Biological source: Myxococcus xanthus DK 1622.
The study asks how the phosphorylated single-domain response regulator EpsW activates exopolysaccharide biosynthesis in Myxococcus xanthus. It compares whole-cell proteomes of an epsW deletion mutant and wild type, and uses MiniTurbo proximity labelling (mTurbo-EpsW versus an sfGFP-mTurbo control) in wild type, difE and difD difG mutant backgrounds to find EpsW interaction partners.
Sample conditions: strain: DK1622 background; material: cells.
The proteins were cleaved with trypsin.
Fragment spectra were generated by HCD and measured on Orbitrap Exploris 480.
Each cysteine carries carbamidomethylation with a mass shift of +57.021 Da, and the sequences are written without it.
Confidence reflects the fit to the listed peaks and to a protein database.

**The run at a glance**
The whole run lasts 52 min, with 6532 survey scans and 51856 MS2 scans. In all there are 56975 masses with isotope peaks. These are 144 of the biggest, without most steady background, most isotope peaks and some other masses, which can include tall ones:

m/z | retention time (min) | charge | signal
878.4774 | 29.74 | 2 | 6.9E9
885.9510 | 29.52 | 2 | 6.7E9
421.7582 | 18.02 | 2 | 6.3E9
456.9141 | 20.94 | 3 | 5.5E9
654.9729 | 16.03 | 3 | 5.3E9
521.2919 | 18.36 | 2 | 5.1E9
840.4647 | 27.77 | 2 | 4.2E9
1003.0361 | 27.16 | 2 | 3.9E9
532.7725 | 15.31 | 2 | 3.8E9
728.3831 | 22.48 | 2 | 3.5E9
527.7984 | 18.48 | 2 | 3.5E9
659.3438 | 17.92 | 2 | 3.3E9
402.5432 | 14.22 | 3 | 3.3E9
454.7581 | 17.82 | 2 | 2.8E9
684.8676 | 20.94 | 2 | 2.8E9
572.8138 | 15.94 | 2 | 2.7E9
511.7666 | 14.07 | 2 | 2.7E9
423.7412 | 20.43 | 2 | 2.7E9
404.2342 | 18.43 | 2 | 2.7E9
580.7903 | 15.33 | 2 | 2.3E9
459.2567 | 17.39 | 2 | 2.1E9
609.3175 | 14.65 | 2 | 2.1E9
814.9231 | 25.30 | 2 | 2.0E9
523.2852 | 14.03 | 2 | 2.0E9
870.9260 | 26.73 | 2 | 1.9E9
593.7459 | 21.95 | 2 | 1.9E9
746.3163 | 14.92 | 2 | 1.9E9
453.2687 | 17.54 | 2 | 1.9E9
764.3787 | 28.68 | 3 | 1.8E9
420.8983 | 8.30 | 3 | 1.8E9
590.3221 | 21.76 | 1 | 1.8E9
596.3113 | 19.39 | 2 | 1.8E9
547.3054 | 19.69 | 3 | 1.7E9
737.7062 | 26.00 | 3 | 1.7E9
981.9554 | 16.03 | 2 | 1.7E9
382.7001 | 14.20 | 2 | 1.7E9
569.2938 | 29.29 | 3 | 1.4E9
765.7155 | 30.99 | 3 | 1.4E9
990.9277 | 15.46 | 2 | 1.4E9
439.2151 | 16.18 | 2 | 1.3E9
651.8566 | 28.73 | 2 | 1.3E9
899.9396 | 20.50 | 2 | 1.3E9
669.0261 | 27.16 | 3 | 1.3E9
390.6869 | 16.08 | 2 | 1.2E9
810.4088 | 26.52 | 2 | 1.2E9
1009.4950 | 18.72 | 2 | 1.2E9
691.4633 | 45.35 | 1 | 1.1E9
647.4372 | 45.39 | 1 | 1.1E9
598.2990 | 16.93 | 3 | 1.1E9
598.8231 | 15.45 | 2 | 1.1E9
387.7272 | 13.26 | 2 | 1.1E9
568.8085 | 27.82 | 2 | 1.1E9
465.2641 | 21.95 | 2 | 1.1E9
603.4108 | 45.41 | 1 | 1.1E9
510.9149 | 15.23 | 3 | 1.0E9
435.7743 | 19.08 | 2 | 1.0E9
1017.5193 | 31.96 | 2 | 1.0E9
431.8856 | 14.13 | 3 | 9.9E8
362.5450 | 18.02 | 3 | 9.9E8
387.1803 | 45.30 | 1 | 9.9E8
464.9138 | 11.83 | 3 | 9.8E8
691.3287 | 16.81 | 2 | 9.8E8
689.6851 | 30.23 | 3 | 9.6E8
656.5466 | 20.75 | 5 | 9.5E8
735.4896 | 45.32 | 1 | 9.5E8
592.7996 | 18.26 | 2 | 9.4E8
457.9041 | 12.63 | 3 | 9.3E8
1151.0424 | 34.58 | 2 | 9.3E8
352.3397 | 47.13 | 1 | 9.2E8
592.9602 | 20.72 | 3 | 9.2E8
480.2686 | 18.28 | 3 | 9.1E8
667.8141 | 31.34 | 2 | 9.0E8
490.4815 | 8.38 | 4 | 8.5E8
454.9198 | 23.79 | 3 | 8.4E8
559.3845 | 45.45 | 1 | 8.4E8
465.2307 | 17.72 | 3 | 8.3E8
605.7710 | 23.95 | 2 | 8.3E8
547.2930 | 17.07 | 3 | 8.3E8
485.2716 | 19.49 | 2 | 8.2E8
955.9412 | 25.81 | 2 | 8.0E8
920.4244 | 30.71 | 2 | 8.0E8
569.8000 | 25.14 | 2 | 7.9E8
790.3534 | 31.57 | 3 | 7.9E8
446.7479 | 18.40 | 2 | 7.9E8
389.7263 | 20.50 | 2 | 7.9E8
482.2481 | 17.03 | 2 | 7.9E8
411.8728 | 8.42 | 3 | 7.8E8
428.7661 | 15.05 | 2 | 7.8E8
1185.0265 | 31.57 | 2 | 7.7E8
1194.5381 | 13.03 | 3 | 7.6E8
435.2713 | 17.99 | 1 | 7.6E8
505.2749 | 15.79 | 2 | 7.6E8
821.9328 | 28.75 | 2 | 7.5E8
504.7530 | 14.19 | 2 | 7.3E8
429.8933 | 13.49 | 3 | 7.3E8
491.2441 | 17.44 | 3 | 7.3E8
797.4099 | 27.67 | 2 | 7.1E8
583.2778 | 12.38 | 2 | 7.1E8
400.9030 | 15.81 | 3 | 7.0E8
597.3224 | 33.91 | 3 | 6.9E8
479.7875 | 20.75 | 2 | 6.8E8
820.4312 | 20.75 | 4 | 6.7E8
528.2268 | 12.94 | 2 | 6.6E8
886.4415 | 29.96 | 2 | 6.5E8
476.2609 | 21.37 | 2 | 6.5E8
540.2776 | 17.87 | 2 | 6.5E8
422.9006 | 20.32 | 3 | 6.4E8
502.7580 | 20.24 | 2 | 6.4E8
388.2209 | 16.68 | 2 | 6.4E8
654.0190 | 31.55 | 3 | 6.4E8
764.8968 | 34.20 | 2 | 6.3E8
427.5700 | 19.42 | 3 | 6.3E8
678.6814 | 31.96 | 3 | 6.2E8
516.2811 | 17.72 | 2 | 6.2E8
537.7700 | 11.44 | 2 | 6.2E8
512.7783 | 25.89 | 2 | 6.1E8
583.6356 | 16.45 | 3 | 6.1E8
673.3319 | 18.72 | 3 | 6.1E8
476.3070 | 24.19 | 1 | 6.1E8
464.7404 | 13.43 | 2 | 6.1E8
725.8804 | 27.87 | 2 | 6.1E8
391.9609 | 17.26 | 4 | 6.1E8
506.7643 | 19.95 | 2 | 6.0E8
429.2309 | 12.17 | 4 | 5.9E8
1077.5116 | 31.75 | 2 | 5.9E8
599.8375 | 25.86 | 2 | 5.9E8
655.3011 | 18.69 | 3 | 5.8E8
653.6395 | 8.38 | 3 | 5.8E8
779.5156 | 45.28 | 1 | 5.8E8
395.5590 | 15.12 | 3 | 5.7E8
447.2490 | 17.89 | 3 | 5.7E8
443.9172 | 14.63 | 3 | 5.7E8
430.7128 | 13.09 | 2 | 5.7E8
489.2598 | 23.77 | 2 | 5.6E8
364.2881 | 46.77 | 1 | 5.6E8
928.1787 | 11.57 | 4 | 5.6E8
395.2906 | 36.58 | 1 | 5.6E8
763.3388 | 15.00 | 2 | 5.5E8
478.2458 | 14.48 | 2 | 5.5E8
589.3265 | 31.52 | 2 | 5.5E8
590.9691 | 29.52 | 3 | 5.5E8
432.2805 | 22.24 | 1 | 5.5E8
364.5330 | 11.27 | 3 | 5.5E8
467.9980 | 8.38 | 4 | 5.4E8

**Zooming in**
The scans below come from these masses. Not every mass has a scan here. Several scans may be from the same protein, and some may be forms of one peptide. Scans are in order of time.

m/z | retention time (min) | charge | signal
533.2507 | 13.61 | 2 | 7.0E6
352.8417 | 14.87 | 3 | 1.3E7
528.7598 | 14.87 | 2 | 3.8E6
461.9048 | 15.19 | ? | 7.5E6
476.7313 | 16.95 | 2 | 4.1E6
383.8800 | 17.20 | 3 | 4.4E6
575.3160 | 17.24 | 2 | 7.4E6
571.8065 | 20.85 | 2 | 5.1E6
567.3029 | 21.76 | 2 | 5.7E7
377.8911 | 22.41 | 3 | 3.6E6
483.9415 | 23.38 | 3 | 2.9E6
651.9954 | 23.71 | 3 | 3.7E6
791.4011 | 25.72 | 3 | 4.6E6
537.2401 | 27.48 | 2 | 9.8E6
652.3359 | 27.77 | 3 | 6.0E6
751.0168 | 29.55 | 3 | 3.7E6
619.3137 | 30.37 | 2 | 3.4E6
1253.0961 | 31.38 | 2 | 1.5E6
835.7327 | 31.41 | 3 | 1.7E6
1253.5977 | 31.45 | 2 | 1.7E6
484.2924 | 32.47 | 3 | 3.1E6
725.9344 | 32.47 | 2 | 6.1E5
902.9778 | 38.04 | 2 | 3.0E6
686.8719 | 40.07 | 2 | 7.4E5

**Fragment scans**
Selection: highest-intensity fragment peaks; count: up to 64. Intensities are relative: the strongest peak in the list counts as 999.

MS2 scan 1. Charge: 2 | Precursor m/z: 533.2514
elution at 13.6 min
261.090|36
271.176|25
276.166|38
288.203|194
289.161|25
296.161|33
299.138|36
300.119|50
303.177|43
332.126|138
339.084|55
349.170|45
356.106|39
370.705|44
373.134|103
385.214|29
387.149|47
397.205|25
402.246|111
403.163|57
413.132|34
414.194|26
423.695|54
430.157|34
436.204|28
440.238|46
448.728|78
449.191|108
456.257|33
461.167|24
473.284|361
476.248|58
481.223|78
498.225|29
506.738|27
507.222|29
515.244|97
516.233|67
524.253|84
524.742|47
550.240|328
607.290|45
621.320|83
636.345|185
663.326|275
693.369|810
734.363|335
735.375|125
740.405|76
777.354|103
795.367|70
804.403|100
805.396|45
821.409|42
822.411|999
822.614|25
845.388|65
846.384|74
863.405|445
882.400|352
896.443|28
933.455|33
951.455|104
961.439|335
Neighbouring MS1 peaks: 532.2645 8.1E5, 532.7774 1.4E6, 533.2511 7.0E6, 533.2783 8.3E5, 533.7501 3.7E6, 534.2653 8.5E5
Labelled peaks: {"822.411": "y7", "693.369": "y6", "473.284": "y4", "288.203": "y2", "636.345": "y5", "402.246": "y3", "951.455": "y8", "373.134": "b3", "804.403": "y7-H2O", "524.742": "prec-NH3++", "356.106": "b3-NH3", "413.132": "b4-NH3", "430.157": "b4", "456.257": "y4-NH3", "271.176": "y2-NH3"}
Best hit: NEEGYANLR
Conf.: firm, 99%
Could also be: n/a
Apparently also in the isolation window: AMEALTCNR [z=2] - y2 289.161, b3 332.126, b4 403.163, y3 449.191, y4 550.240, y5 663.326, y6 734.363, y7 863.405

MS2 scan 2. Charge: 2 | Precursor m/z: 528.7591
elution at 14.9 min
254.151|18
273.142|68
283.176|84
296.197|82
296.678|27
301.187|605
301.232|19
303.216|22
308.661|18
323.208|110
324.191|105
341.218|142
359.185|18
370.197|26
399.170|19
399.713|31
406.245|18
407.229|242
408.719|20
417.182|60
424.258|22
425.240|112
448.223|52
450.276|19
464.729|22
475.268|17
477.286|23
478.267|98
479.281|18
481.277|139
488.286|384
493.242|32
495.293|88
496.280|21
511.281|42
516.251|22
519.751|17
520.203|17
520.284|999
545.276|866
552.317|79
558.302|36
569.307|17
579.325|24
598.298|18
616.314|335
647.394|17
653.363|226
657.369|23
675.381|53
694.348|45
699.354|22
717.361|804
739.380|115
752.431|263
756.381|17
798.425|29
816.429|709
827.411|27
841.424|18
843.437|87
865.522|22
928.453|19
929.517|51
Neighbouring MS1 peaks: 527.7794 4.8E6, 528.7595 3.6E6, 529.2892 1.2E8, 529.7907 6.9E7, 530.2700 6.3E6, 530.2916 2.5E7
Labelled peaks: {"694.348": "y5", "493.242": "y8++", "579.325": "y4", "464.729": "y7++", "303.216": "y2", "928.453": "y7", "841.424": "y6", "519.751": "prec-H2O++"}
Best hit: AGSFDFEKR
Conf.: good, 90%
Could also be: n/a
Apparently also in the isolation window: QLVTAPM(ox)PGK [z=2] - y3 301.187, b3 341.218, y4 448.223, y5 545.276, y6 616.314, y7 717.361, y8 816.429, y9 929.517

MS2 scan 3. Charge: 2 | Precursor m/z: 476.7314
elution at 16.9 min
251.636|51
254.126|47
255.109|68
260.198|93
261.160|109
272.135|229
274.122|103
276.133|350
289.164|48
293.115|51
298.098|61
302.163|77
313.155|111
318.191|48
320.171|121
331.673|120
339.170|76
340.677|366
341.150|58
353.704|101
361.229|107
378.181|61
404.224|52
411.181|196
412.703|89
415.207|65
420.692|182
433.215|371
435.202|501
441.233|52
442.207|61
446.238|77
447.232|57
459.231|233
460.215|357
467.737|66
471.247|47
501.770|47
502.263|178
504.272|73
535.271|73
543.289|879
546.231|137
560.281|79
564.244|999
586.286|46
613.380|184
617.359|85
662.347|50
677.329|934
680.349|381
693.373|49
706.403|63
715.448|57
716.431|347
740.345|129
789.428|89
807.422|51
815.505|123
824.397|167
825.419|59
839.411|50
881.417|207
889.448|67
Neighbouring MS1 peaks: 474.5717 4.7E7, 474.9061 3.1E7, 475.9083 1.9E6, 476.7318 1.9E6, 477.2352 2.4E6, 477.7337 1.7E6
Labelled peaks: {"564.244": "y5", "677.329": "y6", "435.202": "y4", "276.133": "b3", "881.417": "y8", "824.397": "y7", "546.231": "y5-H2O", "412.703": "y7++", "339.170": "y6++", "378.181": "y3"}
Best hit: AGFLEGCAK
Conf.: firm, 99%
Could also be: n/a

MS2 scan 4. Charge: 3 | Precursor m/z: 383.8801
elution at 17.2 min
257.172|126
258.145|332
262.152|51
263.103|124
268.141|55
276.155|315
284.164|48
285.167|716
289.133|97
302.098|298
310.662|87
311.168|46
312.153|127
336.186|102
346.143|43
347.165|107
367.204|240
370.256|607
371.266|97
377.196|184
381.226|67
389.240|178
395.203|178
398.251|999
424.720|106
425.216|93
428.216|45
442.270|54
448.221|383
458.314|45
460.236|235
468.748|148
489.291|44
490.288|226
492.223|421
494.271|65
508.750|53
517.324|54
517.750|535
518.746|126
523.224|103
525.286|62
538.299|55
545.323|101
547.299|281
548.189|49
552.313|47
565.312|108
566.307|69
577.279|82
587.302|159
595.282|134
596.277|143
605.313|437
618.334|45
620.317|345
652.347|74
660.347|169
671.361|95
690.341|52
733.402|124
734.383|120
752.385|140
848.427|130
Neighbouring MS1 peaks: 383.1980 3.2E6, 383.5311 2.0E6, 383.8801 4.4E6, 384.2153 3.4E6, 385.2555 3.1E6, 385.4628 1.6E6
Labelled peaks: {"398.251": "b3", "285.167": "b2", "370.256": "a3", "605.313": "y5", "258.145": "y2-H2O", "276.155": "y2", "490.288": "y4", "389.240": "y3", "660.347": "b5", "587.302": "y5-H2O", "752.385": "y6", "257.172": "a2", "263.103": "internal-FD", "424.720": "y7-NH3++", "545.323": "b4", "381.226": "b3-NH3", "268.141": "b2-NH3", "517.324": "a4"}
Best hit: RQIFDTIEK
Conf.: firm, 99%
Could also be: n/a
Apparently also in the isolation window: IDADLKDAMR [z=3] - y3 377.196, y4 492.223, y5 620.317, y6 733.402, y7 848.427

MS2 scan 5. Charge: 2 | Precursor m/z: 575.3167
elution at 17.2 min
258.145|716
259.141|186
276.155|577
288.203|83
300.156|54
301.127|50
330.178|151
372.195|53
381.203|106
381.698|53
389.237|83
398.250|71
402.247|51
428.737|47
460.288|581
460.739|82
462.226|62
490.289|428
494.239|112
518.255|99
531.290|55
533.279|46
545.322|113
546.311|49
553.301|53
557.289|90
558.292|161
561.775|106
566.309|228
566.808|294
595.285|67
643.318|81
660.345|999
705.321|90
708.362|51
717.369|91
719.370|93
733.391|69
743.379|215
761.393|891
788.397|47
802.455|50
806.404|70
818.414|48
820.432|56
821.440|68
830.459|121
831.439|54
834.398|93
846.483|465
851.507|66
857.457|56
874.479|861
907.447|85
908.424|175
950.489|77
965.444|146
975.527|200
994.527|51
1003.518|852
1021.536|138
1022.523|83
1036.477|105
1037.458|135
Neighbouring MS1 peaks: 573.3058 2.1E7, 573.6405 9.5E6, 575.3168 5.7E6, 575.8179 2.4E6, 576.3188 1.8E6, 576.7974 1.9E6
The same neutral mass as scan 4, at another charge and at about the same time. The peaks in common include scan 4's b3, b4, b5, y2, y3 and y4.
Labelled peaks: {"660.345": "b5", "761.393": "b6", "874.479": "b7", "1003.518": "b8", "258.145": "y2-H2O", "276.155": "y2", "846.483": "a7", "490.289": "y4", "566.808": "prec-NH3++", "566.309": "prec-H2O++", "743.379": "b6-H2O", "975.527": "a8", "545.322": "b4", "381.203": "b6++", "389.237": "y3", "643.318": "b5-NH3", "398.250": "b3", "857.457": "b7-NH3", "372.195": "b6-H2O++", "428.737": "b7-H2O++"}
Best hit: RQIFDTIEK
Conf.: firm, 99%
Could also be: n/a

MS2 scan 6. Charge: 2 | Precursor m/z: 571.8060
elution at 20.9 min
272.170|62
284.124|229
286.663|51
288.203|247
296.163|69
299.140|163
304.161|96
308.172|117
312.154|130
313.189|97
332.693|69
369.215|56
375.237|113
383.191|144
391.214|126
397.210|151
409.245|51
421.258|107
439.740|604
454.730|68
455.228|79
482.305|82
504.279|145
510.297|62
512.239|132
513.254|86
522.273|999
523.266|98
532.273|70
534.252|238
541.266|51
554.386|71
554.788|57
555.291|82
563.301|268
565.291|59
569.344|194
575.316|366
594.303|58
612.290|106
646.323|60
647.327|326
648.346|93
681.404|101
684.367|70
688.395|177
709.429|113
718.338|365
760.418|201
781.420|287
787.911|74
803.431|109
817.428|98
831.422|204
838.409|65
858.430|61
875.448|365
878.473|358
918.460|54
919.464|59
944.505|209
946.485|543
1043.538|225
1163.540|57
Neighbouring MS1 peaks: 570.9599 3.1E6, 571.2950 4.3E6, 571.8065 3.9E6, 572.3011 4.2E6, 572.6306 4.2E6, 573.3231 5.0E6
Labelled peaks: {"522.273": "y9++", "946.485": "y8", "875.448": "y7", "534.252": "y4", "284.124": "internal-PAD", "1043.538": "y9", "760.418": "y6", "397.210": "internal-PADL", "383.191": "b4", "304.161": "y2"}
Best hit: VPADLLTEER
Conf.: firm, 99%
Could also be: n/a
Apparently also in the isolation window: HGLLKDEDDLAESLR [z=3] - y2 288.203, b3 308.172, y3 375.237, b4 421.258, y4 504.279, y5 575.316, y6 688.395, y7 803.431

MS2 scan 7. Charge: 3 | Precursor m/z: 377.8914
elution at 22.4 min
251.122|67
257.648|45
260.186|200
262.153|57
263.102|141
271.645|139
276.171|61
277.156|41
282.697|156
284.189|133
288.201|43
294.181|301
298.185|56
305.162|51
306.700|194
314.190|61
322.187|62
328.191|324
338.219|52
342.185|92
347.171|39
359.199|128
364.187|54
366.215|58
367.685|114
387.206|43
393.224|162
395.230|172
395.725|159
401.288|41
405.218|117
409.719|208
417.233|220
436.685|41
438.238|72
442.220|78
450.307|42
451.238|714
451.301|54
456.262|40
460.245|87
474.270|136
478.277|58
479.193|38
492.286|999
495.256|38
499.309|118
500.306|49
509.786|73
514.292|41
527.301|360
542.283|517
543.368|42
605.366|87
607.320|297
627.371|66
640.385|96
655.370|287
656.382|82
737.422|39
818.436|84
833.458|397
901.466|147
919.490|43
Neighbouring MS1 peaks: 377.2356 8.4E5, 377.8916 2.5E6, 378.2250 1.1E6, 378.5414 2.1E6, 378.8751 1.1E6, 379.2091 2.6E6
Labelled peaks: {"492.286": "y4", "833.458": "y7", "527.301": "b5", "294.181": "y2", "417.233": "y7++", "395.230": "y3", "474.270": "y4-H2O", "499.309": "a5", "640.385": "b6", "342.185": "internal-PML", "605.366": "y5", "509.786": "y9++", "276.171": "y2-H2O", "277.156": "y2-NH3"}
Best hit: LGKPMLPTFK
Conf.: firm, 99%
Could also be: n/a

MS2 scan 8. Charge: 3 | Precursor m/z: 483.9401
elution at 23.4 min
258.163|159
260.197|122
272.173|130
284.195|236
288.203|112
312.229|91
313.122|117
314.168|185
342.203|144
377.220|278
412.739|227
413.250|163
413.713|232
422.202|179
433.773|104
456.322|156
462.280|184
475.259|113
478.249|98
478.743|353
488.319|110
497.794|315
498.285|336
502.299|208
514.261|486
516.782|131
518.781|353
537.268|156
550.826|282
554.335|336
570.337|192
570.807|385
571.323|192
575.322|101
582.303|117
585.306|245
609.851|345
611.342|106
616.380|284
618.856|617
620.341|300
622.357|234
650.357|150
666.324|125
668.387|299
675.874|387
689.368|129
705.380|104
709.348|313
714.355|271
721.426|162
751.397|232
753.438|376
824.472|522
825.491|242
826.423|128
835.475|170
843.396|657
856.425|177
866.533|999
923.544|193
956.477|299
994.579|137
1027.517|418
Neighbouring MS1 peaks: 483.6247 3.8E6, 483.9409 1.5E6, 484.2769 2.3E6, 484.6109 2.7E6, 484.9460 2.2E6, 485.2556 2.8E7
Labelled peaks: {"866.533": "y8", "675.874": "y12++", "550.826": "y10++", "502.299": "y9++", "537.268": "b10-H2O++", "456.322": "y4", "260.197": "y2", "433.773": "y8++"}
Best hit: VSYPHPALEPVLK
Conf.: firm, 99%
Could also be: n/a
Apparently also in the isolation window: IVELAVAHQIVTR [z=3] - b3 342.203, y4 488.319, y5 616.380, y6 753.438, y7 824.472, y8 923.544, y9 994.579

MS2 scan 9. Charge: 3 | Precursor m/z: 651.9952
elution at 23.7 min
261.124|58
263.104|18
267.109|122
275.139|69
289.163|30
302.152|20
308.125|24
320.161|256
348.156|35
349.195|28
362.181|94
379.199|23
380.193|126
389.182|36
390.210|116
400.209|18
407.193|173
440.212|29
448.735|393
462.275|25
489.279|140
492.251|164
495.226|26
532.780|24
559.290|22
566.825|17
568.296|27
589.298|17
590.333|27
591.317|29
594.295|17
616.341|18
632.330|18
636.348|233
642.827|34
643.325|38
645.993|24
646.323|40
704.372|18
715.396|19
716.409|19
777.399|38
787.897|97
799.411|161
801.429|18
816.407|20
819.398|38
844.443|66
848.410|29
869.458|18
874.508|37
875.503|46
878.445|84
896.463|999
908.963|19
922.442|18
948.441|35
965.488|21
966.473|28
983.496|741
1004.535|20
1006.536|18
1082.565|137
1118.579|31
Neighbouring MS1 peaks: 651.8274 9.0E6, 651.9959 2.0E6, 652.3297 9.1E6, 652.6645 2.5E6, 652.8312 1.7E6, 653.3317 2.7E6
Labelled peaks: {"380.193": "b3", "267.109": "b2", "787.897": "y13++", "362.181": "b3-H2O", "878.445": "y7", "844.443": "y14++", "646.323": "prec-NH3+++", "777.399": "y6", "819.398": "b7", "948.441": "b8", "591.317": "y5", "349.195": "y3", "590.333": "b5", "568.296": "y9++", "462.275": "y4", "645.993": "prec-H2O+++", "559.290": "y9-H2O++", "908.963": "y15++", "704.372": "b6", "1006.536": "y8", "589.298": "b10++"}
Best hit: HEIPLNDEKTWELMAK
Conf.: firm, 99%
Could also be: n/a
Apparently also in the isolation window: GYVSPYFVTNR [z=2] - y2 289.163, b3 320.161, y3 390.210, b4 407.193, y4 489.279, y5 636.348, y6 799.411, y7 896.463, y8 983.496, y9 1082.565

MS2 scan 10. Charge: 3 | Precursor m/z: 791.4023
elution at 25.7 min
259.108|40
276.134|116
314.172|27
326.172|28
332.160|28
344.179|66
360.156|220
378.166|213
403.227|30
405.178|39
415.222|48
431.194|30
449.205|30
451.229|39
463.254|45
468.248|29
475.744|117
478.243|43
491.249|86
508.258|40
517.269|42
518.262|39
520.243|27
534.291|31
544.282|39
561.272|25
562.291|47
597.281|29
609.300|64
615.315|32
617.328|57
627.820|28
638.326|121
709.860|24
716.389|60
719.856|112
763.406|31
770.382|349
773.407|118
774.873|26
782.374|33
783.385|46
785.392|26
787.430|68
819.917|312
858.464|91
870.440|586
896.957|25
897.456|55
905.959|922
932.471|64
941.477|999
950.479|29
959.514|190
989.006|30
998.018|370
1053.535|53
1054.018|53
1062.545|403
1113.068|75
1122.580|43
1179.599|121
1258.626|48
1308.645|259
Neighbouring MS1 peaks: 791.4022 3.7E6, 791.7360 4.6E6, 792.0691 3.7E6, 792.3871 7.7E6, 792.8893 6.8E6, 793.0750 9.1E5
Labelled peaks: {"941.477": "y16++", "905.959": "y15++", "870.440": "y14++", "1062.545": "y18++", "998.018": "y17++", "770.382": "y12++", "819.917": "y13++", "360.156": "b3-H2O", "378.166": "b3", "638.326": "y10++", "475.744": "y7++", "719.856": "y11++", "491.249": "b4", "1113.068": "y19++", "344.179": "internal-TEL", "932.471": "y7-H2O", "1053.535": "y18-H2O++", "1054.018": "y18-NH3++", "1258.626": "y10-NH3", "415.222": "internal-TELA", "562.291": "b5", "463.254": "a4", "544.282": "b5-H2O", "615.315": "b6-H2O", "534.291": "a5", "989.006": "y17-H2O++", "950.479": "y7", "326.172": "internal-PID", "314.172": "internal-ELA", "785.392": "prec-H2O+++", "896.957": "y15-H2O++"}
Best hit: FTELAATVTYPIDREQYQAR
Conf.: firm, 99%
Could also be: n/a
Apparently also in the isolation window: FQEGYTAAVVDLDR [z=2] - b2 276.134, y3 403.227, b3 405.178, y5 617.328, y6 716.389, y7 787.430, y8 858.464, y9 959.514, y10 1122.580, y11 1179.599, y12 1308.645

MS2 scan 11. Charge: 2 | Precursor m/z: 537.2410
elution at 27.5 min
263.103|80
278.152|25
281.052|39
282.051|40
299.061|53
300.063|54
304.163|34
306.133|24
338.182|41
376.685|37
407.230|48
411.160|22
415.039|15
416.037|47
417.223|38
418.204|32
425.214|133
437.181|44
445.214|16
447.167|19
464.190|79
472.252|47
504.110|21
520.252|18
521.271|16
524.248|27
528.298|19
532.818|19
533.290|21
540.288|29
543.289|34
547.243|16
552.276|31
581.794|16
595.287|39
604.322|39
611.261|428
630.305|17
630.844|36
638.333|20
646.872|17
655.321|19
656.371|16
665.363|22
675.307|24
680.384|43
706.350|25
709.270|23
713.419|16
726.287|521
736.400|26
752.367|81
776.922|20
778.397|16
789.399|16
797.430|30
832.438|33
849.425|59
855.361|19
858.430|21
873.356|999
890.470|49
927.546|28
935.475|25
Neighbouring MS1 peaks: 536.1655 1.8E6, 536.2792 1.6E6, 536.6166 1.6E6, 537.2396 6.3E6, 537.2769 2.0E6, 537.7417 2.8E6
Labelled peaks: {"873.356": "y6", "726.287": "y5", "611.261": "y4", "263.103": "internal-FD", "464.190": "y3", "437.181": "y6++", "304.163": "y2", "306.133": "y4++", "709.270": "y5-NH3", "447.167": "y3-NH3", "445.214": "b4-H2O"}
Best hit: SLFDFCER
Conf.: firm, 99%
Could also be: n/a

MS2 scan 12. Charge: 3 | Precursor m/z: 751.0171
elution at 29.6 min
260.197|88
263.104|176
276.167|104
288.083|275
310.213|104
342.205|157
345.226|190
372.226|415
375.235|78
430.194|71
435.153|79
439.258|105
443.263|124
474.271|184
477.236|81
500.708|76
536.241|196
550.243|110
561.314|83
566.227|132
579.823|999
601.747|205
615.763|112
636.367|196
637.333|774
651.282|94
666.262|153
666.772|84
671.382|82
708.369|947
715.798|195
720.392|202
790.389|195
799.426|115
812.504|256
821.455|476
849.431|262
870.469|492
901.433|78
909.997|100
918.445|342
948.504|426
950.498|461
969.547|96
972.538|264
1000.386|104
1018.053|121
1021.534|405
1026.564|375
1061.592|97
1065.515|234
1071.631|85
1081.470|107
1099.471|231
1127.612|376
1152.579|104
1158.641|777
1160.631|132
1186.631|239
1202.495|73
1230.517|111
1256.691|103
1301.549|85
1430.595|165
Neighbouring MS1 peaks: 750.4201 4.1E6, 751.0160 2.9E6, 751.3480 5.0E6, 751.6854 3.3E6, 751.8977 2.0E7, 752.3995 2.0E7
Labelled peaks: {"708.369": "y6", "637.333": "y5", "821.455": "y7", "950.498": "y8", "1021.534": "y9", "1099.471": "b10", "536.241": "b5", "715.798": "b13++", "345.226": "y3", "474.271": "y4", "1430.595": "b13", "615.763": "b11++", "1230.517": "b11", "550.243": "b10++", "1081.470": "b10-H2O", "1152.579": "y10", "651.282": "b12++", "1301.549": "b12", "477.236": "internal-ELAY"}
Best hit: VPDSHTPDSYMAELAYEGLR
Conf.: good, 90%
Could also be: n/a
Apparently also in the isolation window: DILPIVEGSTINTK [z=2] - b3 342.205, b4 439.258, y7 720.392, y8 849.431, y9 948.504, y10 1061.592, y11 1158.641

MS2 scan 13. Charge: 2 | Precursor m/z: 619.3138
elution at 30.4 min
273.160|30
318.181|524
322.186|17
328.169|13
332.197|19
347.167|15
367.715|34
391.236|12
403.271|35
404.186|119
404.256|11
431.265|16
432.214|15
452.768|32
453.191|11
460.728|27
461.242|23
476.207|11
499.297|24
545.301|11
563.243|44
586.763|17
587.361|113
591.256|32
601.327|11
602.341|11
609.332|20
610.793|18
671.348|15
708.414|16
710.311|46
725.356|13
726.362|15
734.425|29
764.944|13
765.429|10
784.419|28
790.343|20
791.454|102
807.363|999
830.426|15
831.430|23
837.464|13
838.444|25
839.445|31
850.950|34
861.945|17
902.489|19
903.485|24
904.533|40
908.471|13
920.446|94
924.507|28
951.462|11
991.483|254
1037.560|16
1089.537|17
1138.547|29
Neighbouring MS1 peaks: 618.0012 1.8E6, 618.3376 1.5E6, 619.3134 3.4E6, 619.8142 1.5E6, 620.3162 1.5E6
Labelled peaks: {"807.363": "y7", "318.181": "b3", "991.483": "y9", "404.186": "y7++", "920.446": "y8", "710.311": "y6", "563.243": "y5", "403.271": "a4", "1138.547": "y10", "460.728": "y8++", "790.343": "y7-NH3", "332.197": "internal-FAL", "431.265": "b4", "347.167": "y3", "476.207": "y4"}
Best hit: VFALPFSEGDR
Conf.: firm, 99%
Could also be: n/a

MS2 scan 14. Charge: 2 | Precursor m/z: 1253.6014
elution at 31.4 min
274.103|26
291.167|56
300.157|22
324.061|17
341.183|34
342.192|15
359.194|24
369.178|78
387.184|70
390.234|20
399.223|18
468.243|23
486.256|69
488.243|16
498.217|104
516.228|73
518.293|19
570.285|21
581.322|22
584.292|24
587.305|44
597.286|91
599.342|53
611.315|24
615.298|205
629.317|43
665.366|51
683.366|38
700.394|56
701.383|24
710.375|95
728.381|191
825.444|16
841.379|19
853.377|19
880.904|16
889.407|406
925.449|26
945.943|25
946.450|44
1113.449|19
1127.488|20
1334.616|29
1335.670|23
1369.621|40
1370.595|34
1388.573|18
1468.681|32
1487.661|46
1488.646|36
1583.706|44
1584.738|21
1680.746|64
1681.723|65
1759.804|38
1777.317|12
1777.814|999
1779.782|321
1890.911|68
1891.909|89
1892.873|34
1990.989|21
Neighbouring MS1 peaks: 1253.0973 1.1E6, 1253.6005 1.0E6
Labelled peaks: {"1777.814": "y17", "889.407": "y17++", "615.298": "b6", "728.381": "b7", "498.217": "b5-H2O", "710.375": "b7-H2O", "597.286": "b6-H2O", "1891.909": "y18 isotope", "369.178": "b4-H2O", "516.228": "b5", "387.184": "b4", "1890.911": "y18", "1680.746": "y16", "291.167": "y3", "665.366": "y7", "946.450": "y18++ isotope", "587.305": "a6", "1583.706": "y15", "1369.621": "y13", "1759.804": "y17-H2O", "1468.681": "y14", "925.449": "y9", "274.103": "b3", "945.943": "y18++", "359.194": "a4", "300.157": "internal-GLE", "390.234": "y4", "1127.488": "y11", "518.293": "y6", "399.223": "internal-GLEV", "880.904": "y17-NH3++", "825.444": "b8"}
Best hit: ESGLEVLPPDVNQSDMEFGAVSGK as its M+1 isotope
Conf.: firm, 99%
Could also be: n/a

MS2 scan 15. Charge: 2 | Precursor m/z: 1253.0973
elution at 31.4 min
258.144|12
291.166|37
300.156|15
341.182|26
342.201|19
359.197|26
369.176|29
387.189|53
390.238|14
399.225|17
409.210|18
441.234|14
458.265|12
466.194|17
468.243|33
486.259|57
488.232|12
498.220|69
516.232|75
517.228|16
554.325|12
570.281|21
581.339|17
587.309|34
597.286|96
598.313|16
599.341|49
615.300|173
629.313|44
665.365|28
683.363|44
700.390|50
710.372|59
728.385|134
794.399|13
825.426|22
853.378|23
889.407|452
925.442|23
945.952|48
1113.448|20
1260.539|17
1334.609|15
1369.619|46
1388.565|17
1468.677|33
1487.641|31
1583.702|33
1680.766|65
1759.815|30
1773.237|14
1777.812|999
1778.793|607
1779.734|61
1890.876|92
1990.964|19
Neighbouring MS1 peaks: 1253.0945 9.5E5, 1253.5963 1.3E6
Labelled peaks: {"1777.812": "y17", "889.407": "y17++", "615.300": "b6", "728.385": "b7", "597.286": "b6-H2O", "1890.876": "y18", "516.232": "b5", "498.220": "b5-H2O", "1680.766": "y16", "710.372": "b7-H2O", "387.189": "b4", "700.390": "a7", "945.952": "y18++", "1369.619": "y13", "291.166": "y3", "587.309": "a6", "1468.677": "y14", "1583.702": "y15", "1759.815": "y17-H2O", "369.176": "b4-H2O", "665.365": "y7", "925.442": "y9", "825.426": "b8", "342.201": "internal-LEV", "409.210": "internal-PPDV", "399.225": "internal-GLEV", "300.156": "internal-GLE", "390.238": "y4", "794.399": "y8", "258.144": "internal-SGL"}
Best hit: ESGLEVLPPDVNQSDMEFGAVSGK
Conf.: firm, 99%
Could also be: n/a

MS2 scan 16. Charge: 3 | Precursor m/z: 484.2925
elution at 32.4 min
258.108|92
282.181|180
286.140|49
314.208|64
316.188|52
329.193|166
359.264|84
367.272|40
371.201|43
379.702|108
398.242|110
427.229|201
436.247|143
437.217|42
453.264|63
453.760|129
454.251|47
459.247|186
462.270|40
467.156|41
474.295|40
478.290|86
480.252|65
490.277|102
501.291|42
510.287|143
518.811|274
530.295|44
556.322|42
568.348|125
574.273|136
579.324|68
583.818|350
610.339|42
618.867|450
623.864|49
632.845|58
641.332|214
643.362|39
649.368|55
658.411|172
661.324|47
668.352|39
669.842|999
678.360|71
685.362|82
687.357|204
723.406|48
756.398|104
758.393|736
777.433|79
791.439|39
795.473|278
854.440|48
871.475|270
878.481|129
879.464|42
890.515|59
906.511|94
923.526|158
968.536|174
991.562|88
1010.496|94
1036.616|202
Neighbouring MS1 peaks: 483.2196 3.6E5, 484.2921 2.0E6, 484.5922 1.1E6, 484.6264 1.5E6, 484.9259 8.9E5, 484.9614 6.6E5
Labelled peaks: {"618.867": "y11++", "795.473": "y7", "518.811": "y9++", "1036.616": "y9", "658.411": "y6", "923.526": "y8", "453.760": "y8-NH3++", "568.348": "y10++", "398.242": "y7++", "906.511": "y8-NH3", "478.290": "prec-H2O+++", "359.264": "y3", "314.208": "internal-LTV", "453.264": "y8-H2O++", "316.188": "b3", "437.217": "internal-HALD", "462.270": "y8++", "474.295": "y4"}
Best hit: TLTVIQHALDLVK
Conf.: firm, 99%
Could also be: n/a

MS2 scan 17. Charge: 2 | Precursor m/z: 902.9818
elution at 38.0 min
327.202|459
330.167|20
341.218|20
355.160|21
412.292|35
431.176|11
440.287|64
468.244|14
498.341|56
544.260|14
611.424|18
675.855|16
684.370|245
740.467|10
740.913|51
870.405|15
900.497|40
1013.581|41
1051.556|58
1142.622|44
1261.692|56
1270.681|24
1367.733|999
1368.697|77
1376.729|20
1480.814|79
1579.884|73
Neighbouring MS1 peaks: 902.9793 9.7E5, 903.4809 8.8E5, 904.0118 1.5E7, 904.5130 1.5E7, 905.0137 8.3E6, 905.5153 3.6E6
Labelled peaks: {"1051.556": "y8", "1261.692": "y10", "1376.729": "y11", "330.167": "b3", "544.260": "b5"}
Best hit: ITDVDPIPYNLLFER
Conf.: good, 90%
Could also be: n/a

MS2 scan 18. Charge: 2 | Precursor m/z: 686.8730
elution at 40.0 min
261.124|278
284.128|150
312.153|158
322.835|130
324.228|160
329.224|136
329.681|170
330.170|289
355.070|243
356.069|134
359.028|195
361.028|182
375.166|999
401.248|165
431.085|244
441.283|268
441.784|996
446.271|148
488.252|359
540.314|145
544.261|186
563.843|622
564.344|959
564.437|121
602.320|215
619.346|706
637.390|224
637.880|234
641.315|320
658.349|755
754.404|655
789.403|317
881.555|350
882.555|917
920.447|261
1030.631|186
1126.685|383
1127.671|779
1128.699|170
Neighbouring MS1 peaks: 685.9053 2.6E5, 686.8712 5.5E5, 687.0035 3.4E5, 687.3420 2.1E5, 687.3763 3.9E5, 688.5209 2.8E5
Compared with scan 17, the neutral mass is about 432.22 Da lighter. Shared peaks include that scan's b3 and b5. Moved by the same mass: that scan's y8 to 619.346 (y5 here).
Labelled peaks: {"619.346": "y5", "754.404": "b7", "641.315": "b6", "330.170": "b3", "602.320": "y5-NH3", "544.261": "b5", "312.153": "b3-H2O"}
Best hit: ITDVDPIPYNLL
Conf.: fair, 75%
Could also be: n/a

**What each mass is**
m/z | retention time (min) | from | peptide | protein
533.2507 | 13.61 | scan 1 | NEEGYANLR | dnaE
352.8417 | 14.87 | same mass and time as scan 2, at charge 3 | AGSFDFEKR | dnaE
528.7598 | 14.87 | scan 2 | AGSFDFEKR | dnaE
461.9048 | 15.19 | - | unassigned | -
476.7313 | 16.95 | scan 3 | AGFLEGCAK | dnaE
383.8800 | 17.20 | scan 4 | RQIFDTIEK | dnaE
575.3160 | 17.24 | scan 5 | RQIFDTIEK | dnaE
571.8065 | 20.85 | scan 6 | VPADLLTEER | dnaE
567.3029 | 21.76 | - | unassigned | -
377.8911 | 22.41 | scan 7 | LGKPMLPTFK | dnaE
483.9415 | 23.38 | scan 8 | VSYPHPALEPVLK | dnaE
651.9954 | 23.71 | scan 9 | HEIPLNDEKTWELMAK | dnaE
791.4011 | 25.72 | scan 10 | FTELAATVTYPIDREQYQAR | dnaE
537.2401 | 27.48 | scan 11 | SLFDFCER | dnaE
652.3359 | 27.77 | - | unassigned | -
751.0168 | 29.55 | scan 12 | VPDSHTPDSYMAELAYEGLR | dnaE
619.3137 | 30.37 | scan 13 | VFALPFSEGDR | dnaE
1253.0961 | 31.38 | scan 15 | ESGLEVLPPDVNQSDMEFGAVSGK | dnaE
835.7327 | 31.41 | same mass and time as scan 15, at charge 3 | ESGLEVLPPDVNQSDMEFGAVSGK | dnaE
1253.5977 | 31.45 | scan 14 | ESGLEVLPPDVNQSDMEFGAVSGK as its M+1 isotope | dnaE
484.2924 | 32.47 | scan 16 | TLTVIQHALDLVK | dnaE
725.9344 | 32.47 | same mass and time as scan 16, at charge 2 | TLTVIQHALDLVK | dnaE
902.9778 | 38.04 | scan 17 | ITDVDPIPYNLLFER | dnaE
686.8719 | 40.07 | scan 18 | ITDVDPIPYNLL (uncertain) | dnaE, if the peptide is right

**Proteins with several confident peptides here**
- Scans 1, 2, 3, 4, 5, 6, 7, 8, 9, 10, 11, 12, 13, 14, 15, 16 and 17: 15 peptides of DNA polymerase III subunit alpha (dnaE, Q1D042). These scans cover residues 92-100, 275-304, 307-326, 378-392, 450-460, 573-585, 595-610, 669-681, 728-736, 809-832, 862-869, 886-894, 897-905 and 1116-1125 of its 1185 residues. Scan 18 may belong here too.